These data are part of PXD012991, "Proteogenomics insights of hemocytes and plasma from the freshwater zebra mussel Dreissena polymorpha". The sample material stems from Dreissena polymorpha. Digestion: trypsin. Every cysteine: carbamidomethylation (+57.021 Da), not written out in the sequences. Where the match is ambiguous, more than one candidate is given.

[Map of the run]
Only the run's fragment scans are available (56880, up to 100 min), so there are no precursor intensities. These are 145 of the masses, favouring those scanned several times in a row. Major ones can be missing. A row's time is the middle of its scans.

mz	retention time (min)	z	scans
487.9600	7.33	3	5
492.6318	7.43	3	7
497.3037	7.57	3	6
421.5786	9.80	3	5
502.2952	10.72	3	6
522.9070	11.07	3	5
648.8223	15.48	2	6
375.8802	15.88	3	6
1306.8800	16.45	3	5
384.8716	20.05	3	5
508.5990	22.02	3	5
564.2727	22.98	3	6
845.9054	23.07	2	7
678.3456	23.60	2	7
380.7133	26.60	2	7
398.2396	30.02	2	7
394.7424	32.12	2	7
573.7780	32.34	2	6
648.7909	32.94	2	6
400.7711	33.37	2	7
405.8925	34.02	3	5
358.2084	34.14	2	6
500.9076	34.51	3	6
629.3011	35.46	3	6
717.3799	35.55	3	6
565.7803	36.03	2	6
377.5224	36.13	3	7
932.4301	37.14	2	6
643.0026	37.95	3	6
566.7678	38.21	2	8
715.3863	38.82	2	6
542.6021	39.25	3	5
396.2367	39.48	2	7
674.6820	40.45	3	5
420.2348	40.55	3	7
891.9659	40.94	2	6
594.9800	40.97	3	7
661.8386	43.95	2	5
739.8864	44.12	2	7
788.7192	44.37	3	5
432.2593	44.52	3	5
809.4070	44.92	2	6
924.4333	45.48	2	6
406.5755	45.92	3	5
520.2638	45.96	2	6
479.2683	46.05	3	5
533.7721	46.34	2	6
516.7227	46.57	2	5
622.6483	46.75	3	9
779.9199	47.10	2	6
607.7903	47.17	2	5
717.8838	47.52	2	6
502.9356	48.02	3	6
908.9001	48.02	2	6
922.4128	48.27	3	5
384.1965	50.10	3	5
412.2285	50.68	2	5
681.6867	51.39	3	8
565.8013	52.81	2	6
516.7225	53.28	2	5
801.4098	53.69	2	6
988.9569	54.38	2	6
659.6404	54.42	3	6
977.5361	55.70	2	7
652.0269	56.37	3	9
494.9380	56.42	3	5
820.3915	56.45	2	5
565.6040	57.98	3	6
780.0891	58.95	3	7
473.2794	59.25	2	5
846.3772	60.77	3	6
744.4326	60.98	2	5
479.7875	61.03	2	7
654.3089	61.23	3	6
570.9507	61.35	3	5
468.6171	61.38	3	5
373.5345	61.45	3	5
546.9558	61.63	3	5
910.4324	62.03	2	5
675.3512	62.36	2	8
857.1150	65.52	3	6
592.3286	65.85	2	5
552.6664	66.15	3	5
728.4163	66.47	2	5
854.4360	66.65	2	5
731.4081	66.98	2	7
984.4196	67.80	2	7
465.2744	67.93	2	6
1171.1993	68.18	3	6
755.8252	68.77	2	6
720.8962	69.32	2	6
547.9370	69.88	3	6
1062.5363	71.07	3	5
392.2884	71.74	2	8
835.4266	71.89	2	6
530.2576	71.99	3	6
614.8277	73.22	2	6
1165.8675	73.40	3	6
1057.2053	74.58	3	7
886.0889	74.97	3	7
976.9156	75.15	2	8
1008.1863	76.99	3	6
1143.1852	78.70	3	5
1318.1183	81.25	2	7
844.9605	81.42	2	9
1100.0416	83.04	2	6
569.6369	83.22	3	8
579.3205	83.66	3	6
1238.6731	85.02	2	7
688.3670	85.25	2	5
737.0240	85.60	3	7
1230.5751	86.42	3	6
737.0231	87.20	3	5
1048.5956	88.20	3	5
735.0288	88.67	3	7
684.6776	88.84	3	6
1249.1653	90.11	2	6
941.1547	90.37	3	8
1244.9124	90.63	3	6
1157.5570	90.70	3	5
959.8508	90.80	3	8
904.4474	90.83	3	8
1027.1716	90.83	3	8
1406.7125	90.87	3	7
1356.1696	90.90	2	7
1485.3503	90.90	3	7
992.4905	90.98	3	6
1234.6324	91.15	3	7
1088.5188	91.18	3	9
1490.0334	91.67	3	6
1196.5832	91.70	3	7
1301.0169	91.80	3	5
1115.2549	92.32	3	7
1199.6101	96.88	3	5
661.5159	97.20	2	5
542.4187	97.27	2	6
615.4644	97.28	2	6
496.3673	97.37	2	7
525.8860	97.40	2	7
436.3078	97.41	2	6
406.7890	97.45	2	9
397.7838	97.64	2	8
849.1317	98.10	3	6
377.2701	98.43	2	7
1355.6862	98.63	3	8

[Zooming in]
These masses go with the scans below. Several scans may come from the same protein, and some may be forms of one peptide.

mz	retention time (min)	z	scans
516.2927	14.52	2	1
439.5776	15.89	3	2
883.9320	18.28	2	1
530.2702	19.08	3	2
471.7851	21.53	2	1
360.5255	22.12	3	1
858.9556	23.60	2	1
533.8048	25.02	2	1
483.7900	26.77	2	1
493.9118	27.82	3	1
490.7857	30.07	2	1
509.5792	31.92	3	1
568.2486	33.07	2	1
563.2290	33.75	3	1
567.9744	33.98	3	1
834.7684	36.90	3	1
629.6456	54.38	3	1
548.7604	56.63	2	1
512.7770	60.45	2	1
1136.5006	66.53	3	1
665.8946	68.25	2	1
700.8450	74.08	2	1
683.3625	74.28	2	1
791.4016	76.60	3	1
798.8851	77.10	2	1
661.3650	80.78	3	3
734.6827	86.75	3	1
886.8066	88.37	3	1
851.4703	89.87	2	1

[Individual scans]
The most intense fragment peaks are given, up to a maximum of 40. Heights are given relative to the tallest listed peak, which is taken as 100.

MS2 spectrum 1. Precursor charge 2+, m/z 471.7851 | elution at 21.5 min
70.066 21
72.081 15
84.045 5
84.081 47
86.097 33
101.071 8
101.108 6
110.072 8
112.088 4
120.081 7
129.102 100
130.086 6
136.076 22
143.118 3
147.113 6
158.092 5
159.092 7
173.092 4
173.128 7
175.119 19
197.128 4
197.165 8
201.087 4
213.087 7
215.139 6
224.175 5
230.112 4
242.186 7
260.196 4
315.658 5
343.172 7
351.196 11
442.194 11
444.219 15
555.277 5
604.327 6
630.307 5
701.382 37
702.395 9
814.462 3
Fragment matches: 147.113 y1 +K, 260.196 y2 +L, 604.327 y5 +SEQ, 701.382 y6 +P, 351.196 y6^2, 814.462 y7 +L, 242.186 b2 +KL, 129.102 y1-H2O, 130.086 y1-NH3, 224.175 b2-H2O, 101.108 a1, 442.194 internal-PSEQ, 555.277 internal-PSEQL, 70.066 imm. P, 84.045 imm. E-H2O, 84.081 imm. K-NH3, 86.097 imm. L/I, 101.071 imm. Q
Candidates:
  KLPSEQLK (99%)

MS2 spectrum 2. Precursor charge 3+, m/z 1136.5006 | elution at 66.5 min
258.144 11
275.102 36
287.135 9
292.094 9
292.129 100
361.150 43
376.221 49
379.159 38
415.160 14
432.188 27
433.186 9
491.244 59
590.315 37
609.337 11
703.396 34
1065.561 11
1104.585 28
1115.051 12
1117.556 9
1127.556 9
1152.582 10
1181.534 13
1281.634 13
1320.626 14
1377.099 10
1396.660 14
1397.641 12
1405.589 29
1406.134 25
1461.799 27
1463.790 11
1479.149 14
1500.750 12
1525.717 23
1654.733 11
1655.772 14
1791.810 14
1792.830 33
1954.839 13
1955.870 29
Fragment matches: 376.221 y3 +TQK, 491.244 y4 +D, 590.315 y5 +V, 703.396 y6 +L, 1065.561 y9 +SFQ, 1152.582 y10 +S, 1281.634 y11 +E, 1396.660 y12 +D, 1525.717 y13 +E, 1654.733 y14 +E, 1791.810 y15 +H, 1954.839 y16 +Y, 1377.099 y24^2, 1405.589 y25^2 +G, 1479.149 y26^2 +F, 292.129 b2 +YQ, 379.159 b3 +S, 258.144 y2-NH3, 275.102 b2-NH3, 361.150 b3-H2O, 432.188 b4-H2O, 287.135 internal-QSA
Candidates:
  YQSAFGGGASQ(deam)YAYYHEEDESSFQLVDTQK selected as M+1 (70%)
  YQSAFGGGASQYAYYHEEDESSFQLVDTQK selected as M+2 (20%)
Deamidation and a 13C precursor both add about 1 Da.

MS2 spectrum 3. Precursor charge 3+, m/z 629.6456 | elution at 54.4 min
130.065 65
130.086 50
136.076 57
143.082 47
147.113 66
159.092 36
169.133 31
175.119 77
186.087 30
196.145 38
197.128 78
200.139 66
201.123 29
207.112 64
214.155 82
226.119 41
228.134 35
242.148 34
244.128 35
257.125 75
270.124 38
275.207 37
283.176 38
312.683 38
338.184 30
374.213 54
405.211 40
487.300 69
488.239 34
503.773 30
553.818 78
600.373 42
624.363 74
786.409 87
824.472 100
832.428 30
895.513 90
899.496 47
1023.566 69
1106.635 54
Fragment matches: 175.119 y1 +R, 374.213 y3 +AQ, 487.300 y4 +L, 624.363 y5 +H, 312.683 y5^2, 824.472 y7 +SL, 895.513 y8 +A, 1023.566 y9 +Q, 242.148 b2 +QL, 503.773 y9-NH3^2, 214.155 a2, 338.184 internal-SLH
Candidates:
  QLSM(ox)DCIQASLHLAQR (99%)

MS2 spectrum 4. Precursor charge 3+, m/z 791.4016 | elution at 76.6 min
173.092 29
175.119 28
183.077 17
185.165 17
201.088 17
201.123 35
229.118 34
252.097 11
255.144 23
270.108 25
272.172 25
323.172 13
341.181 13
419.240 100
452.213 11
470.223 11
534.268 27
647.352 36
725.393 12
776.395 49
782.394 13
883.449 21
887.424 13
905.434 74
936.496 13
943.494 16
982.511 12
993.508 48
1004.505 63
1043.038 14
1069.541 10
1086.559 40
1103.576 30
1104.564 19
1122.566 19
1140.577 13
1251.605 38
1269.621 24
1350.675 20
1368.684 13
Fragment matches: 175.119 y1 +R, 272.172 y2 +P, 419.240 y3 +F, 534.268 y4 +D, 647.352 y5 +L, 776.395 y6 +E, 905.434 y7 +E, 1004.505 y8 +V, 1103.576 y9 +V, 993.508 y16^2, 1043.038 y17^2 +V, 1086.559 y18^2 +S, 201.088 b2 +EA, 1140.577 b10, 1269.621 b11 +E, 1368.684 b12 +V, 255.144 y2-NH3, 887.424 y7-H2O, 183.077 b2-H2O, 270.108 b3-H2O, 470.223 b5-H2O, 725.393 b7-H2O, 936.496 b9-H2O, 1122.566 b10-H2O, 1251.605 b11-H2O, 1350.675 b12-H2O, 173.092 a2, 201.123 internal-VT, 229.118 internal-EV
Candidates:
  EASVTVRPNWEVVEELDFPR (99%)

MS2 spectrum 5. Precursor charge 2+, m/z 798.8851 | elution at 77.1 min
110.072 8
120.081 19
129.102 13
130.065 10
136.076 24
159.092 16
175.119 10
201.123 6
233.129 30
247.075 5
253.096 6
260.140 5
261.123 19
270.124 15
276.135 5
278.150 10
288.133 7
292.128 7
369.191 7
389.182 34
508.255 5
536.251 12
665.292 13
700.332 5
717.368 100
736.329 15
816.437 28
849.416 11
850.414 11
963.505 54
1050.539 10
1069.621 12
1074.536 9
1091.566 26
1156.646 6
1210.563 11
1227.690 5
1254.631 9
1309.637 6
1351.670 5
Fragment matches: 278.150 y2 +MK, 665.292 y6, 736.329 y7 +A, 849.416 y8 +L, 288.133 b2 +WT, 129.102 y1-H2O, 261.123 y2-NH3, 389.182 y3-NH3, 270.124 b2-H2O, 369.191 b3-H2O, 260.140 a2, 159.092 imm. W, 850.414 y8 isotope
Candidates:
  WTVCSLLAGSDQMK selected as M+1 (90%)

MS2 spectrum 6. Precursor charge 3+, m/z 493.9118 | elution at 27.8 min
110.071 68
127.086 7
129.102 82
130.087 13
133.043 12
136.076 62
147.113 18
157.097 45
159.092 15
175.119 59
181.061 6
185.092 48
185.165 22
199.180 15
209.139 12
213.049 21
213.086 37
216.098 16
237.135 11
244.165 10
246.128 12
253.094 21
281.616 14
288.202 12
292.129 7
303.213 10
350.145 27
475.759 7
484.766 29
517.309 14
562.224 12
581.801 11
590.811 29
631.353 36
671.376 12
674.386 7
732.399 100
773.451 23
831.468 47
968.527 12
Fragment matches: 175.119 y1 +R, 288.202 y2 +L, 517.309 y4 +TQ, 631.353 y5 +N, 732.399 y6 +T, 831.468 y7 +V, 968.527 y8 +H, 484.766 y8^2, 590.811 y10^2 +PD, 185.092 b2 +SP, 475.759 y8-H2O^2, 581.801 y10-H2O^2, 157.097 a2, 209.139 internal-HV-CO, 213.086 internal-PD, 216.098 internal-TN, 237.135 internal-HV, 253.094 internal-DH, 350.145 internal-PDH, 562.224 internal-PDPDH, 110.071 imm. H
Candidates:
  SPDPDHVTNTQLR (99%)

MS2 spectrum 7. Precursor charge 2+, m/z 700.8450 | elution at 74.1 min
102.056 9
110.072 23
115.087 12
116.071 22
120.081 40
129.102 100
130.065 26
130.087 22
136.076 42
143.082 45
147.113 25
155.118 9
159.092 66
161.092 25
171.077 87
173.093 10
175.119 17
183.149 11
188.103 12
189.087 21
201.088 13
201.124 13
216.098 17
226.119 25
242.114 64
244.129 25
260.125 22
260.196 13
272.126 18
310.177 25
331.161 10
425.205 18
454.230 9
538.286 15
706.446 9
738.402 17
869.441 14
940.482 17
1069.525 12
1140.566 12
Fragment matches: 310.177 y2 +KY, 425.205 y3 +D, 538.286 y4 +L, 738.402 y6 +SL, 869.441 y7 +M, 940.482 y8 +A, 1069.525 y9 +E, 1140.566 y10 +A, 189.087 b2 +ST, 260.125 b3 +A, 331.161 b4 +A, 171.077 b2-H2O, 242.114 b3-H2O, 161.092 a2, 115.087 internal-AA-CO, 143.082 internal-AA, 173.093 internal-TA, 201.088 internal-AE, 201.124 internal-SL, 244.129 internal-DK, 272.126 internal-AAE, 102.056 imm. E, 136.076 imm. Y
Candidates:
  STAAEAMSLLDKY selected as M+1 (99%)

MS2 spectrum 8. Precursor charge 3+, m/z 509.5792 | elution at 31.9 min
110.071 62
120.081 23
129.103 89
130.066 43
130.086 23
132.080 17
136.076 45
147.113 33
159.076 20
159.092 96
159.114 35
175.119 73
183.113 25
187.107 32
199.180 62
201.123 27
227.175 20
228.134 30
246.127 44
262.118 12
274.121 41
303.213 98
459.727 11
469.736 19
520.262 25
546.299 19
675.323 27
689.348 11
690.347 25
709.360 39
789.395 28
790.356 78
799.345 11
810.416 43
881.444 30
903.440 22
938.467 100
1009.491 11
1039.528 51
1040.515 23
Fragment matches: 175.119 y1 +R, 303.213 y2 +K, 546.299 y4 +QD, 709.360 y5 +Y, 810.416 y6 +T, 881.444 y7 +A, 938.467 y8 +G, 469.736 y8^2, 520.262 y9^2 +T, 187.107 b2 +VS, 159.114 a2, 159.076 internal-TG, 136.076 imm. Y, 159.092 imm. W
Candidates:
  VSDWTGATYQDKR (99%)

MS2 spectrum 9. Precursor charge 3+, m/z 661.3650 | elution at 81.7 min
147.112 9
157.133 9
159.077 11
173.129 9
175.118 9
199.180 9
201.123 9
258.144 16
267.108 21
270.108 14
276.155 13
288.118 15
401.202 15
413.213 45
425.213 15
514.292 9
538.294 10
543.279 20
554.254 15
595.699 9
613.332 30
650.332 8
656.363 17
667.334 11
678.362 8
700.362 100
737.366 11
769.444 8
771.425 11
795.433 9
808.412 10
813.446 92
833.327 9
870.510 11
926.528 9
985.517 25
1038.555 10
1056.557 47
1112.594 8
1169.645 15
Fragment matches: 147.112 y1 +K, 276.155 y2 +E, 413.213 y3 +H, 613.332 y5 +SI, 700.362 y6 +S, 813.446 y7 +L, 926.528 y8 +I, 1112.594 y10 +DA, 159.077 b2 +GT, 288.118 b3 +E, 401.202 b4 +L, 514.292 b5 +L, 771.425 b7 +KE, 985.517 b9 +VD, 1056.557 b10 +A, 1169.645 b11 +I, 258.144 y2-H2O, 795.433 y7-H2O, 270.108 b3-H2O, 1038.555 b10-H2O, 173.129 internal-LS-CO, 201.123 internal-LS, 267.108 internal-HE, 425.213 internal-SSIH
Candidates:
  GTELLKEVDAILSSIHEK (99%)

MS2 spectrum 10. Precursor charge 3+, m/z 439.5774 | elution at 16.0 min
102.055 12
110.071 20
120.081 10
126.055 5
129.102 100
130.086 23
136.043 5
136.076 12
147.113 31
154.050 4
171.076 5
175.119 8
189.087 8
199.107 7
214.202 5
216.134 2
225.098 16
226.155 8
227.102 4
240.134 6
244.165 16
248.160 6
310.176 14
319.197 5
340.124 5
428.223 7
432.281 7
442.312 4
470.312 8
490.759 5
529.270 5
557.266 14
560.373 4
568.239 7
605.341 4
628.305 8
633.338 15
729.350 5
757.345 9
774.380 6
Fragment matches: 147.113 y1 +K, 248.160 y2 +T, 319.197 y3 +A, 432.281 y4 +L, 560.373 y5 +K, 428.223 b4, 557.266 b5 +E, 628.305 b6 +A, 757.345 b7 +E, 129.102 y1-H2O, 130.086 y1-NH3, 490.759 b9-H2O^2, 102.055 a1, 529.270 a5, 729.350 a7
Candidates:
  ERAAEAEKLATK (99%)

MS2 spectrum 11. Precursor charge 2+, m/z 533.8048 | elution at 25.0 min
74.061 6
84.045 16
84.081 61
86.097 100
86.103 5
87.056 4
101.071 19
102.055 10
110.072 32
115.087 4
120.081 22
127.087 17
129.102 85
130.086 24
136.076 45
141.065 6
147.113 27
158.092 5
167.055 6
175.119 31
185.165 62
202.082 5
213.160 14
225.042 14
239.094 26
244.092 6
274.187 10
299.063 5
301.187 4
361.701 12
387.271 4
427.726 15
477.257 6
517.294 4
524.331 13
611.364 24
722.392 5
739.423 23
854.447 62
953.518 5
Fragment matches: 175.119 y1 +R, 274.187 y2 +V, 387.271 y3 +I, 524.331 y4 +H, 611.364 y5 +S, 739.423 y6 +Q, 854.447 y7 +D, 427.726 y7^2, 953.518 y8 +V, 477.257 y8^2, 213.160 b2 +LV, 158.092 y1-NH3, 722.392 y6-NH3, 361.701 y6-NH3^2, 185.165 a2, 244.092 internal-DQ, 84.045 imm. Q-NH3, 86.097 imm. L/I, 101.071 imm. Q, 110.072 imm. H
Candidates:
  LVDQSHIVR (99%)

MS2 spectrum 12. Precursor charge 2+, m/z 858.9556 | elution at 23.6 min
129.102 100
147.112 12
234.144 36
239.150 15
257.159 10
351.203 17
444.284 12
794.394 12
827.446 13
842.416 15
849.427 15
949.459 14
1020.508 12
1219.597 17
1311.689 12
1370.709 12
Fragment matches: 147.112 y1 +K, 234.144 y2 +S, 949.459 y8, 1020.508 y9 +A, 1219.597 y11 +AQ, 257.159 b2 +KQ, 129.102 y1-H2O, 239.150 b2-H2O
Candidates:
  KQQLAQANNM(ox)QVLSK (99%)

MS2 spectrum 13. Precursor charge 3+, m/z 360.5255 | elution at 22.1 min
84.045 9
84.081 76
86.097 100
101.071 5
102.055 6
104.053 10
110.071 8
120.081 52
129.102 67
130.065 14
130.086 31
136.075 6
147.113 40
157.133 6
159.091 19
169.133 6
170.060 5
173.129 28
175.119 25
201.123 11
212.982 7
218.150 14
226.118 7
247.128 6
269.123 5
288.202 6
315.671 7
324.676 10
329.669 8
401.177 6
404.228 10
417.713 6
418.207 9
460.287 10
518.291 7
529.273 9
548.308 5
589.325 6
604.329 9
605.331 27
Fragment matches: 147.113 y1 +K, 218.150 y2 +A, 404.228 y3 +W, 401.177 b3 +ERD, 529.273 b4 +K, 129.102 y1-H2O, 130.086 y1-NH3, 201.123 y2-NH3, 269.123 b2-NH3, 329.669 b5-H2O^2, 102.055 a1, 84.045 imm. E-H2O, 84.081 imm. K-NH3, 120.081 imm. F, 159.091 imm. W
Candidates:
  ERDKFWAK (90%)

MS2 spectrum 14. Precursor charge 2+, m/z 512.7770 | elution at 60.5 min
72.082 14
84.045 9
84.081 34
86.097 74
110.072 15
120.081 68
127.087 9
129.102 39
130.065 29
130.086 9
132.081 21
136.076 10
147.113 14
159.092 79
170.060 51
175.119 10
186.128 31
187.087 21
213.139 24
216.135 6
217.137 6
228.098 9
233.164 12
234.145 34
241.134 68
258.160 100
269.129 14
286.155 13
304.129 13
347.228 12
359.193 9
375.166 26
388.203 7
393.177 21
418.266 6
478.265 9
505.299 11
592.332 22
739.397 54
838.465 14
Fragment matches: 147.113 y1 +K, 234.145 y2 +S, 347.228 y3 +I, 418.266 y4 +A, 505.299 y5 +S, 592.332 y6 +S, 739.397 y7 +F, 838.465 y8 +V, 286.155 b2 +WV, 129.102 y1-H2O, 130.086 y1-NH3, 216.135 y2-H2O, 258.160 a2, 359.193 internal-SSAI, 393.177 internal-FSSA, 72.082 imm. V, 84.081 imm. K-NH3, 86.097 imm. L/I, 120.081 imm. F, 159.092 imm. W
Candidates:
  WVFSSAISK (99%)

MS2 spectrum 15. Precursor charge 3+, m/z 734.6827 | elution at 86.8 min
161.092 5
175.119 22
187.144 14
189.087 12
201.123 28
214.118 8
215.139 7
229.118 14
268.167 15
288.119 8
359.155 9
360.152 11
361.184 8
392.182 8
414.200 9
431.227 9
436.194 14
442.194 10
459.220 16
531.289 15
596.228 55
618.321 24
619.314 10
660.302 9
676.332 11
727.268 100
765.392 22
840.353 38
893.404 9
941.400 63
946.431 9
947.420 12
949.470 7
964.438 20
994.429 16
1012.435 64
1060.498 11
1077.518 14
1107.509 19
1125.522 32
Fragment matches: 175.119 y1 +R, 436.194 y3 +CT, 596.228 y4 +C, 727.268 y5 +M, 840.353 y6 +L, 941.400 y7 +T, 1012.435 y8 +A, 1125.522 y9 +L, 189.087 b2 +ST, 360.152 b4 +GN, 459.220 b5 +V, 893.404 b9, 964.438 b10 +A, 1077.518 b11 +I, 994.429 y8-H2O, 1107.509 y9-H2O, 442.194 b5-NH3, 660.302 b7-NH3, 946.431 b10-H2O, 1060.498 b11-NH3, 161.092 a2, 431.227 a5, 187.144 internal-TL-CO, 214.118 internal-NV, 215.139 internal-TL, 288.119 internal-ATD, 359.155 internal-ATDA, 361.184 internal-NVF
Candidates:
  STGNVFATDAILATLMCCTR (99%)

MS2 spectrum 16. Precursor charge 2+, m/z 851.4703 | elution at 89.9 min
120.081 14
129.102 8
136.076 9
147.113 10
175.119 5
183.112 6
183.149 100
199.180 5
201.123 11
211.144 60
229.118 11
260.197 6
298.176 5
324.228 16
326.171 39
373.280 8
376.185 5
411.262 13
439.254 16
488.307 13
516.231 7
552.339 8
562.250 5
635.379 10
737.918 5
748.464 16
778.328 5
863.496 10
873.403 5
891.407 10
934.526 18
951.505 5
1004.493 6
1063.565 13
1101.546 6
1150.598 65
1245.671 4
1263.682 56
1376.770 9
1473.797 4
Fragment matches: 147.113 y1 +K, 260.197 y2 +I, 373.280 y3 +L, 488.307 y4 +D, 635.379 y5 +F, 748.464 y6 +L, 934.526 y8 +AD, 1063.565 y9 +E, 1150.598 y10 +S, 1263.682 y11 +L, 1376.770 y12 +I, 229.118 b2 +LD, 326.171 b3 +P, 439.254 b4 +I, 552.339 b5 +L, 129.102 y1-H2O, 1245.671 y11-H2O, 201.123 a2, 298.176 a3, 411.262 a4, 183.149 internal-PI-CO, 211.144 internal-PI, 324.228 internal-PIL, 376.185 internal-DLF, 120.081 imm. F
Candidates:
  LDPILSEADLFDLIK (99%)

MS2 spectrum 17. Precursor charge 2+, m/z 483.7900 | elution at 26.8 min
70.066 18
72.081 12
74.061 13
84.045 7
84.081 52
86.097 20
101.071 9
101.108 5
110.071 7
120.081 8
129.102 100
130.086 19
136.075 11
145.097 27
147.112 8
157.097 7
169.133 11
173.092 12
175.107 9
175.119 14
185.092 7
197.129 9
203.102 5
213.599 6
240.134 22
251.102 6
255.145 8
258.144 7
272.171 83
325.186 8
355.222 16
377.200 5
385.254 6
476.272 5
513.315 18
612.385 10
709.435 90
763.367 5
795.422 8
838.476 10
Fragment matches: 175.119 y1 +R, 272.171 y2 +P, 385.254 y3 +L, 513.315 y4 +Q, 612.385 y5 +V, 709.435 y6 +P, 355.222 y6^2, 838.476 y7 +E, 258.144 b2 +KE, 255.145 y2-NH3, 240.134 b2-H2O, 101.108 a1, 169.133 internal-PV-CO, 197.129 internal-PV, 325.186 internal-PVQ, 70.066 imm. P, 72.081 imm. V, 84.045 imm. E-H2O, 84.081 imm. K-NH3, 86.097 imm. L/I, 101.071 imm. Q
Candidates:
  KEPVQLPR (99%)

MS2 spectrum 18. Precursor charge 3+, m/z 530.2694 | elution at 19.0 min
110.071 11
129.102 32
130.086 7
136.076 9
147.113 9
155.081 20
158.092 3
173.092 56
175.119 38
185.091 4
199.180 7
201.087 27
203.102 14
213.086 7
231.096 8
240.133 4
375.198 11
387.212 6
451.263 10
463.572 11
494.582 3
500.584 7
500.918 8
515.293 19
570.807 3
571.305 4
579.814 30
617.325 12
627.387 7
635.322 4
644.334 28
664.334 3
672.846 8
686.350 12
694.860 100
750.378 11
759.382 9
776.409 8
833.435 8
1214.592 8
Fragment matches: 175.119 y1 +R, 375.198 y3 +AE, 617.325 y5 +LE, 387.212 y6^2 +R, 451.263 y7^2 +K, 515.293 y8^2 +Q, 579.814 y9^2 +E, 644.334 y10^2 +E, 694.860 y11^2 +T, 463.572 y11^3, 759.382 y12^2 +E, 201.087 b2 +AE, 1214.592 b10, 158.092 y1-NH3, 570.807 y9-H2O^2, 571.305 y9-NH3^2, 686.350 y11-NH3^2, 750.378 y12-H2O^2, 173.092 a2, 203.102 internal-ET-CO, 213.086 internal-ET-H2O, 231.096 internal-ET
Candidates:
  AETEEQKRLEAER (99%)

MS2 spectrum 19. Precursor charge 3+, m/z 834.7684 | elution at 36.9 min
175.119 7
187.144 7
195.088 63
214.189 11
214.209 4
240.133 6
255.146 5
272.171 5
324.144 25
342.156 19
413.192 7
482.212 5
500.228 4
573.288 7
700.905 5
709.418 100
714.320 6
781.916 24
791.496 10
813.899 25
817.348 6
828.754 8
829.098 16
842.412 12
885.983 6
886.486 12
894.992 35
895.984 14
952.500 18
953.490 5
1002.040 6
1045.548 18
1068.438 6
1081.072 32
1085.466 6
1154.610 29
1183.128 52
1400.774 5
Fragment matches: 175.119 y1 +R, 272.171 y2 +P, 709.418 y12^2, 894.992 y15^2 +QNE, 952.500 y16^2 +D, 1002.040 y17^2 +V, 1045.548 y18^2 +S, 1081.072 y19^2 +A, 1154.610 y20^2 +F, 1183.128 y21^2 +G, 195.088 b2 +HG, 342.156 b3 +F, 413.192 b4 +A, 500.228 b5 +S, 714.320 b7 +VD, 1085.466 b10 +QNE, 255.146 y2-NH3, 700.905 y12-NH3^2, 885.983 y15-H2O^2, 886.486 y15-NH3^2, 324.144 b3-H2O, 482.212 b5-H2O, 1068.438 b10-NH3, 828.754 p-H2O^3, 829.098 p-NH3^3
Candidates:
  HGFASVDQNEPPSRKE(me)PVQLPR (15%)
  HGFASVDQNEPPSR(me)KEPVQLPR (15%)
  HGFASVDQNEPPSRK(me)EPVQLPR (10%)
The peaks do not settle the modification site.

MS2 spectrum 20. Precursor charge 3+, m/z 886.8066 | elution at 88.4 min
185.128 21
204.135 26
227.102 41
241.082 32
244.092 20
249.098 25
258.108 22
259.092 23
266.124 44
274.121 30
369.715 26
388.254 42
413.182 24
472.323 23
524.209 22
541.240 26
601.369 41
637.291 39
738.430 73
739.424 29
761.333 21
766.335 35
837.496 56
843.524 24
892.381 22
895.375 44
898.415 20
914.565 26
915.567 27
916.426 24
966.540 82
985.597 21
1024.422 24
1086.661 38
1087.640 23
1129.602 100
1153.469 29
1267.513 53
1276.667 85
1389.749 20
Fragment matches: 204.135 y2 +GK, 388.254 y4 +AL, 843.524 y9, 914.565 y10 +A, 985.597 y11 +A, 1086.661 y12 +T, 916.426 b8, 898.415 b8-H2O, 915.567 y10 isotope
Candidates:
  ELTQETDVIPEWQTAASGVLVALGK selected as M+3 (90%)

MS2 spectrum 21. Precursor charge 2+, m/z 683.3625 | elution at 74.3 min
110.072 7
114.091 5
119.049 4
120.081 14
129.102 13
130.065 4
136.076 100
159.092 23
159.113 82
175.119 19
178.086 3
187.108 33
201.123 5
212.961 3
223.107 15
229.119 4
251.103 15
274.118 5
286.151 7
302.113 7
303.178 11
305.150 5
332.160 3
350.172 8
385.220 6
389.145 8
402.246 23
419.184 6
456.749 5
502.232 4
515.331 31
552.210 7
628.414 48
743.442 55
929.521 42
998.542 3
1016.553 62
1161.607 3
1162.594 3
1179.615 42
Fragment matches: 175.119 y1 +R, 303.178 y2 +Q, 402.246 y3 +V, 515.331 y4 +I, 628.414 y5 +I, 743.442 y6 +D, 929.521 y7 +W, 1016.553 y8 +S, 1179.615 y9 +Y, 187.108 b2 +SV, 350.172 b3 +Y, 286.151 y2-NH3, 385.220 y3-NH3, 456.749 y7-NH3^2, 998.542 y8-H2O, 1161.607 y9-H2O, 1162.594 y9-NH3, 332.160 b3-H2O, 159.113 a2, 201.123 internal-DI-CO, 223.107 internal-YS-CO, 229.119 internal-DI, 251.103 internal-YS, 274.118 internal-SW, 302.113 internal-WD, 389.145 internal-SWD, 502.232 internal-SWDI, 552.210 internal-YSWD, 136.076 imm. Y, 159.092 imm. W
Candidates:
  SVYSWDIIVQR (99%)

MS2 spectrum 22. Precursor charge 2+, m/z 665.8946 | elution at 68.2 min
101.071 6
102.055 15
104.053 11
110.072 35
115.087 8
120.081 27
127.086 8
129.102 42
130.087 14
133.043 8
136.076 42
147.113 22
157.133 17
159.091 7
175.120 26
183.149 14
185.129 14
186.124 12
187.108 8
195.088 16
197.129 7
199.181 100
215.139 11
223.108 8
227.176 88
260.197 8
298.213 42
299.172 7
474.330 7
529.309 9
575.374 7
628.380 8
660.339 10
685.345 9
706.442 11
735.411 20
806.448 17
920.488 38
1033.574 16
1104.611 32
Fragment matches: 147.113 y1 +K, 260.197 y2 +I, 474.330 y4 +TL, 575.374 y5 +T, 735.411 y6 +C, 806.448 y7 +A, 920.488 y8 +N, 1033.574 y9 +L, 1104.611 y10 +A, 227.176 b2 +LL, 298.213 b3 +A, 129.102 y1-H2O, 130.087 y1-NH3, 199.181 a2, 157.133 internal-LA-CO, 185.129 internal-LA, 197.129 internal-TL-H2O, 215.139 internal-TL, 299.172 internal-ALN, 133.043 imm. C(cam)
Candidates:
  LLALNACTTLIK (99%)

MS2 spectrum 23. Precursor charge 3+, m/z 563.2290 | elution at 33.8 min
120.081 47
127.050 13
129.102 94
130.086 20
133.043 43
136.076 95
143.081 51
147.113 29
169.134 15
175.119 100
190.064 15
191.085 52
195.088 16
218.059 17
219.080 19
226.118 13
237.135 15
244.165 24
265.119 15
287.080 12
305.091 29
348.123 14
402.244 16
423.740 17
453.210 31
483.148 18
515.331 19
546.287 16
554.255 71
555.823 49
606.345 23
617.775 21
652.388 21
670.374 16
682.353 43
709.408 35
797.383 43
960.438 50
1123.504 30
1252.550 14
Fragment matches: 175.119 y1 +R, 453.210 y3 +YD, 554.255 y4 +T, 682.353 y5 +K, 797.383 y6 +D, 960.438 y7 +Y, 1123.504 y8 +Y, 1252.550 y9 +E, 218.059 b2 +CG, 305.091 b3 +S, 617.775 y9-H2O^2, 287.080 b3-H2O, 133.043 a1, 190.064 a2, 191.085 internal-SM-CO, 219.080 internal-SM, 265.119 internal-TY, 348.123 internal-SME, 136.076 imm. Y
Candidates:
  CGSMEYYDKTYDR (99%)

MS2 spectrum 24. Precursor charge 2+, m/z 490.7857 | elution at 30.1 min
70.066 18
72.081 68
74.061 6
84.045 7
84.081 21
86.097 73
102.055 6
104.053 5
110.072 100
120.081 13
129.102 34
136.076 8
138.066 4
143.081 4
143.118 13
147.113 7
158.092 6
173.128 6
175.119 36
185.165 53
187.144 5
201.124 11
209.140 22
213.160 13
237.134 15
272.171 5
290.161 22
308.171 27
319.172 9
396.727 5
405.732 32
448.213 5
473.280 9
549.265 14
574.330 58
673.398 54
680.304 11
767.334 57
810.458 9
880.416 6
Fragment matches: 175.119 y1 +R, 473.280 y4 +INA, 574.330 y5 +T, 673.398 y6 +V, 810.458 y7 +H, 405.732 y7^2, 308.171 b3 +GIH, 158.092 y1-NH3, 396.727 y7-H2O^2, 290.161 b3-H2O, 143.118 a2, 173.128 internal-VT-CO, 201.124 internal-VT, 209.140 internal-HV-CO, 237.134 internal-HV, 72.081 imm. V, 74.061 imm. T, 86.097 imm. L/I, 110.072 imm. H
Candidates:
  GIHVTINAR (99%)
Another precursor seems to contribute: VLSMTEGSR, charge 2, m/z 490.25; its peaks: 213.160 b2, 319.172 y3, 448.213 y4, 549.265 y5, 680.304 y6, 767.334 y7, 880.416 y8

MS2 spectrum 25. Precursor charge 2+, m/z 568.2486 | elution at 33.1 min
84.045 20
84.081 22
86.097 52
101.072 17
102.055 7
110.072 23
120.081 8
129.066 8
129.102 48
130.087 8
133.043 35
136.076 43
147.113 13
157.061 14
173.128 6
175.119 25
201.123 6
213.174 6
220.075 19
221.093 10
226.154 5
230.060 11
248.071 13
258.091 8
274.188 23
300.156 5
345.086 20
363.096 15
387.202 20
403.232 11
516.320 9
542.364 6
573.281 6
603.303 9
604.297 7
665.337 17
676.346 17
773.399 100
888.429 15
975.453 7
Fragment matches: 175.119 y1 +R, 274.188 y2 +V, 403.232 y3 +E, 516.320 y4 +I, 676.346 y5 +C, 773.399 y6 +P, 387.202 y6^2, 888.429 y7 +D, 975.453 y8 +S, 248.071 b2 +CS, 363.096 b3 +D, 230.060 b2-H2O, 345.086 b3-H2O, 133.043 a1, 220.075 a2, 258.091 internal-PC, 84.045 imm. E-H2O, 86.097 imm. L/I, 102.055 imm. E
Candidates:
  CSDPCIEVR (99%)

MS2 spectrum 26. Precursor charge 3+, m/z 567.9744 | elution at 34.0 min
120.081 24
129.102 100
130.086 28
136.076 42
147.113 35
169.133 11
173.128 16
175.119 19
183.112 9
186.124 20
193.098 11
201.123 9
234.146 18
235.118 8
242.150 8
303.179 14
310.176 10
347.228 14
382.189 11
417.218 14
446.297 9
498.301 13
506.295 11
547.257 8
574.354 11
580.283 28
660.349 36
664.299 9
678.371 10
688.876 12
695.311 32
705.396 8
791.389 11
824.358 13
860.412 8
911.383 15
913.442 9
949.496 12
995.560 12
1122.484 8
Fragment matches: 147.113 y1 +K, 234.146 y2 +S, 347.228 y3 +L, 446.297 y4 +V, 574.354 y5 +Q, 705.396 y6 +M, 498.301 b4, 129.102 y1-H2O, 130.086 y1-NH3, 120.081 b2-H2O^2
Candidates:
  KQQLAQANNMQVLSK selected as M+1 (80%)
  KQQLAQAN(deam)NMQVLSK (5%)
  KQQLAQANN(deam)MQVLSK (5%)
Deamidation and a 13C precursor both add about 1 Da.

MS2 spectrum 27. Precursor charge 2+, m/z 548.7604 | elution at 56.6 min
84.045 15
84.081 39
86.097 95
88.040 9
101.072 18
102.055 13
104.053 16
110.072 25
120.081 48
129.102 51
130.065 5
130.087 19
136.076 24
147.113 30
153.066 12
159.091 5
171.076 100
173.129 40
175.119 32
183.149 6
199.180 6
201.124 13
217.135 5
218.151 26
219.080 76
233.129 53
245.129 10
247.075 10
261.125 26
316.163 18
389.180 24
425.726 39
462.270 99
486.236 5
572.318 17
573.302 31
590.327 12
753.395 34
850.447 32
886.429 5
Fragment matches: 147.113 y1 +K, 218.151 y2 +A, 462.270 y4 +PF, 590.327 y5 +Q, 753.395 y6 +Y, 850.447 y7 +P, 425.726 y7^2, 247.075 b2 +DM, 129.102 y1-H2O, 130.087 y1-NH3, 201.124 y2-NH3, 573.302 y5-NH3, 88.040 a1, 219.080 a2, 217.135 internal-PF-CO, 233.129 internal-PY-CO, 245.129 internal-PF, 261.125 internal-PY, 389.180 internal-PYQ, 486.236 internal-PYQP, 84.045 imm. Q-NH3, 84.081 imm. K-NH3, 101.072 imm. Q, 104.053 imm. M, 120.081 imm. F, 136.076 imm. Y
Candidates:
  DMPYQPFAK (99%)

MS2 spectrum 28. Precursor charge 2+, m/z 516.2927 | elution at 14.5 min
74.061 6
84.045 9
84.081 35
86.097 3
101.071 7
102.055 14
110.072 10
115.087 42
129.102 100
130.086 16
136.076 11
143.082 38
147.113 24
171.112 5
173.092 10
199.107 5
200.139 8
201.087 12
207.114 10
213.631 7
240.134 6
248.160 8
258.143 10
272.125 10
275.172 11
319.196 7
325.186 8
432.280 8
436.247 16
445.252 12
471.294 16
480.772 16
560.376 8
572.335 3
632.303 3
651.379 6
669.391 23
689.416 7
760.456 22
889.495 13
Compared with scan 10, this peptide measures about 285.14 Da lighter. Shared peaks include scan 10's y1, y2, y3, y4 and y5. Moved by the same mass: scan 10's b4 to 143.082 (b2 here), b5 to 272.125 (b3 here).
Fragment matches: 147.113 y1 +K, 248.160 y2 +T, 319.196 y3 +A, 432.280 y4 +L, 560.376 y5 +K, 689.416 y6 +E, 760.456 y7 +A, 889.495 y8 +E, 445.252 y8^2, 480.772 y9^2 +A, 143.082 b2 +AA, 272.125 b3 +E, 129.102 y1-H2O, 130.086 y1-NH3, 436.247 y8-H2O^2, 115.087 a2, 173.092 internal-AT, 201.087 internal-AE, 240.134 internal-EK-H2O, 258.143 internal-EK, 74.061 imm. T, 84.045 imm. E-H2O, 84.081 imm. K-NH3, 86.097 imm. L/I, 102.055 imm. E
Candidates:
  AAEAEKLATK (99%)

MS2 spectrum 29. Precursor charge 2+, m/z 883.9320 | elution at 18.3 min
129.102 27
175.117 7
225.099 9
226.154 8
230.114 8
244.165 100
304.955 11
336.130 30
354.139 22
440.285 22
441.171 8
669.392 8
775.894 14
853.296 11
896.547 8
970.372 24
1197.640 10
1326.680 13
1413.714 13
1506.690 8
Fragment matches: 244.165 y2 +PK, 440.285 y4 +PV, 669.392 y6 +TQ, 896.547 y8 +VK, 1197.640 y11 +DAD, 1326.680 y12 +E, 1413.714 y13 +S, 775.894 y14^2 +H, 354.139 b3 +ESH, 441.171 b4 +S, 970.372 b9, 129.102 y1-H2O, 226.154 y2-H2O, 336.130 b3-H2O, 853.296 b8-H2O, 225.099 internal-SH, 230.114 internal-TQ
Candidates:
  ESHSEDADVKTQPVPK (99%)

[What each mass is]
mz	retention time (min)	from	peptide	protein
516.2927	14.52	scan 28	AAEAEKLATK	Drebrin-like protein (A0A9D4R6M6)
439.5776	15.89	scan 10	ERAAEAEKLATK	Drebrin-like protein (A0A9D4R6M6)
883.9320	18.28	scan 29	ESHSEDADVKTQPVPK	Drebrin-like protein (A0A9D4R6M6)
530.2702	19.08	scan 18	AETEEQKRLEAER	Drebrin-like protein (A0A9D4R6M6)
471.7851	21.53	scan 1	KLPSEQLK	Maestro heat-like repeat-containing protein family member 1 (A0A9D4IM11)
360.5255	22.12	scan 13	ERDKFWAK	Drebrin-like protein (A0A9D4R6M6)
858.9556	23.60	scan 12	KQQLAQANNM(ox)QVLSK	Eukaryotic translation initiation factor 3 subunit D (A0A9D4CZB3)
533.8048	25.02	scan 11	LVDQSHIVR	Maestro heat-like repeat-containing protein family member 1 (A0A9D4IM11)
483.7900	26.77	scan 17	KEPVQLPR	Drebrin-like protein (A0A9D4R6M6)
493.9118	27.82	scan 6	SPDPDHVTNTQLR	Maestro heat-like repeat-containing protein family member 1 (A0A9D4IM11)
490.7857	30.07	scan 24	GIHVTINAR	Drebrin-like protein (A0A9D4R6M6)
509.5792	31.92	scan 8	VSDWTGATYQDKR	Eukaryotic translation initiation factor 3 subunit D (A0A9D4CZB3)
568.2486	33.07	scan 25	CSDPCIEVR	Maestro heat-like repeat-containing protein family member 1 (A0A9D4IM11)
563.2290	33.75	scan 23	CGSMEYYDKTYDR	Eukaryotic translation initiation factor 3 subunit D (A0A9D4CZB3)
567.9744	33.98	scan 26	KQQLAQANNMQVLSK selected as M+1 (uncertain)	Eukaryotic translation initiation factor 3 subunit D (A0A9D4CZB3)
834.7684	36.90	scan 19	HGFASVDQNEPPSRKE(me)PVQLPR (only a guess)	Drebrin-like protein (A0A9D4R6M6), if the peptide is right
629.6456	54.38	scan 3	QLSM(ox)DCIQASLHLAQR	Maestro heat-like repeat-containing protein family member 1 (A0A9D4IM11)
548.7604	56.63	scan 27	DMPYQPFAK	Eukaryotic translation initiation factor 3 subunit D (A0A9D4CZB3)
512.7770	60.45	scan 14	WVFSSAISK	Maestro heat-like repeat-containing protein family member 1 (A0A9D4IM11)
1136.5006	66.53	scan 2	YQSAFGGGASQ(deam)YAYYHEEDESSFQLVDTQK selected as M+1 (uncertain)	Eukaryotic translation initiation factor 3 subunit D (A0A9D4CZB3)
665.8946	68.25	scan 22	LLALNACTTLIK	Maestro heat-like repeat-containing protein family member 1 (A0A9D4IM11)
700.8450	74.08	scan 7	STAAEAMSLLDKY selected as M+1	Maestro heat-like repeat-containing protein family member 1 (A0A9D4IM11)
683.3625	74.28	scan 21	SVYSWDIIVQR	Eukaryotic translation initiation factor 3 subunit D (A0A9D4CZB3)
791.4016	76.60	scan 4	EASVTVRPNWEVVEELDFPR	Eukaryotic translation initiation factor 3 subunit D (A0A9D4CZB3)
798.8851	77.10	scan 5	WTVCSLLAGSDQMK selected as M+1	Eukaryotic translation initiation factor 3 subunit D (A0A9D4CZB3)
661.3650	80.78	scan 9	GTELLKEVDAILSSIHEK	Maestro heat-like repeat-containing protein family member 1 (A0A9D4IM11)
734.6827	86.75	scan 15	STGNVFATDAILATLMCCTR	Eukaryotic translation initiation factor 3 subunit D (A0A9D4CZB3)
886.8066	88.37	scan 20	ELTQETDVIPEWQTAASGVLVALGK selected as M+3	Maestro heat-like repeat-containing protein family member 1 (A0A9D4IM11)
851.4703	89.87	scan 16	LDPILSEADLFDLIK	Maestro heat-like repeat-containing protein family member 1 (A0A9D4IM11)

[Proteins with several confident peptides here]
- Scans 1, 3, 6, 7, 9, 11, 14, 16, 20, 22 and 25: 11 peptides of Maestro heat-like repeat-containing protein family member 1 (DPMN_177843, A0A9D4IM11). These scans cover residues 105-129, 193-201, 461-473, 846-872, 989-1013, 1058-1065, 1098-1115, 1402-1410 and 1658-1670 of its 1670 residues.
- Scans 2, 4, 5, 8, 12, 15, 21, 23, 26 and 27: 9 peptides of Eukaryotic translation initiation factor 3 subunit D (DPMN_041389, A0A9D4CZB3). These scans cover residues 27-35, 42-54, 59-88, 113-127, 164-183, 201-213, 246-276 and 439-452 of its 554 residues.
- Scans 10, 13, 17, 18, 24, 28 and 29: 7 peptides of Drebrin-like protein (DPMN_098382, A0A9D4R6M6). These scans cover residues 33-41, 96-116, 198-209, 221-236 and 255-262 of its 451 residues. Scan 19 may belong here too.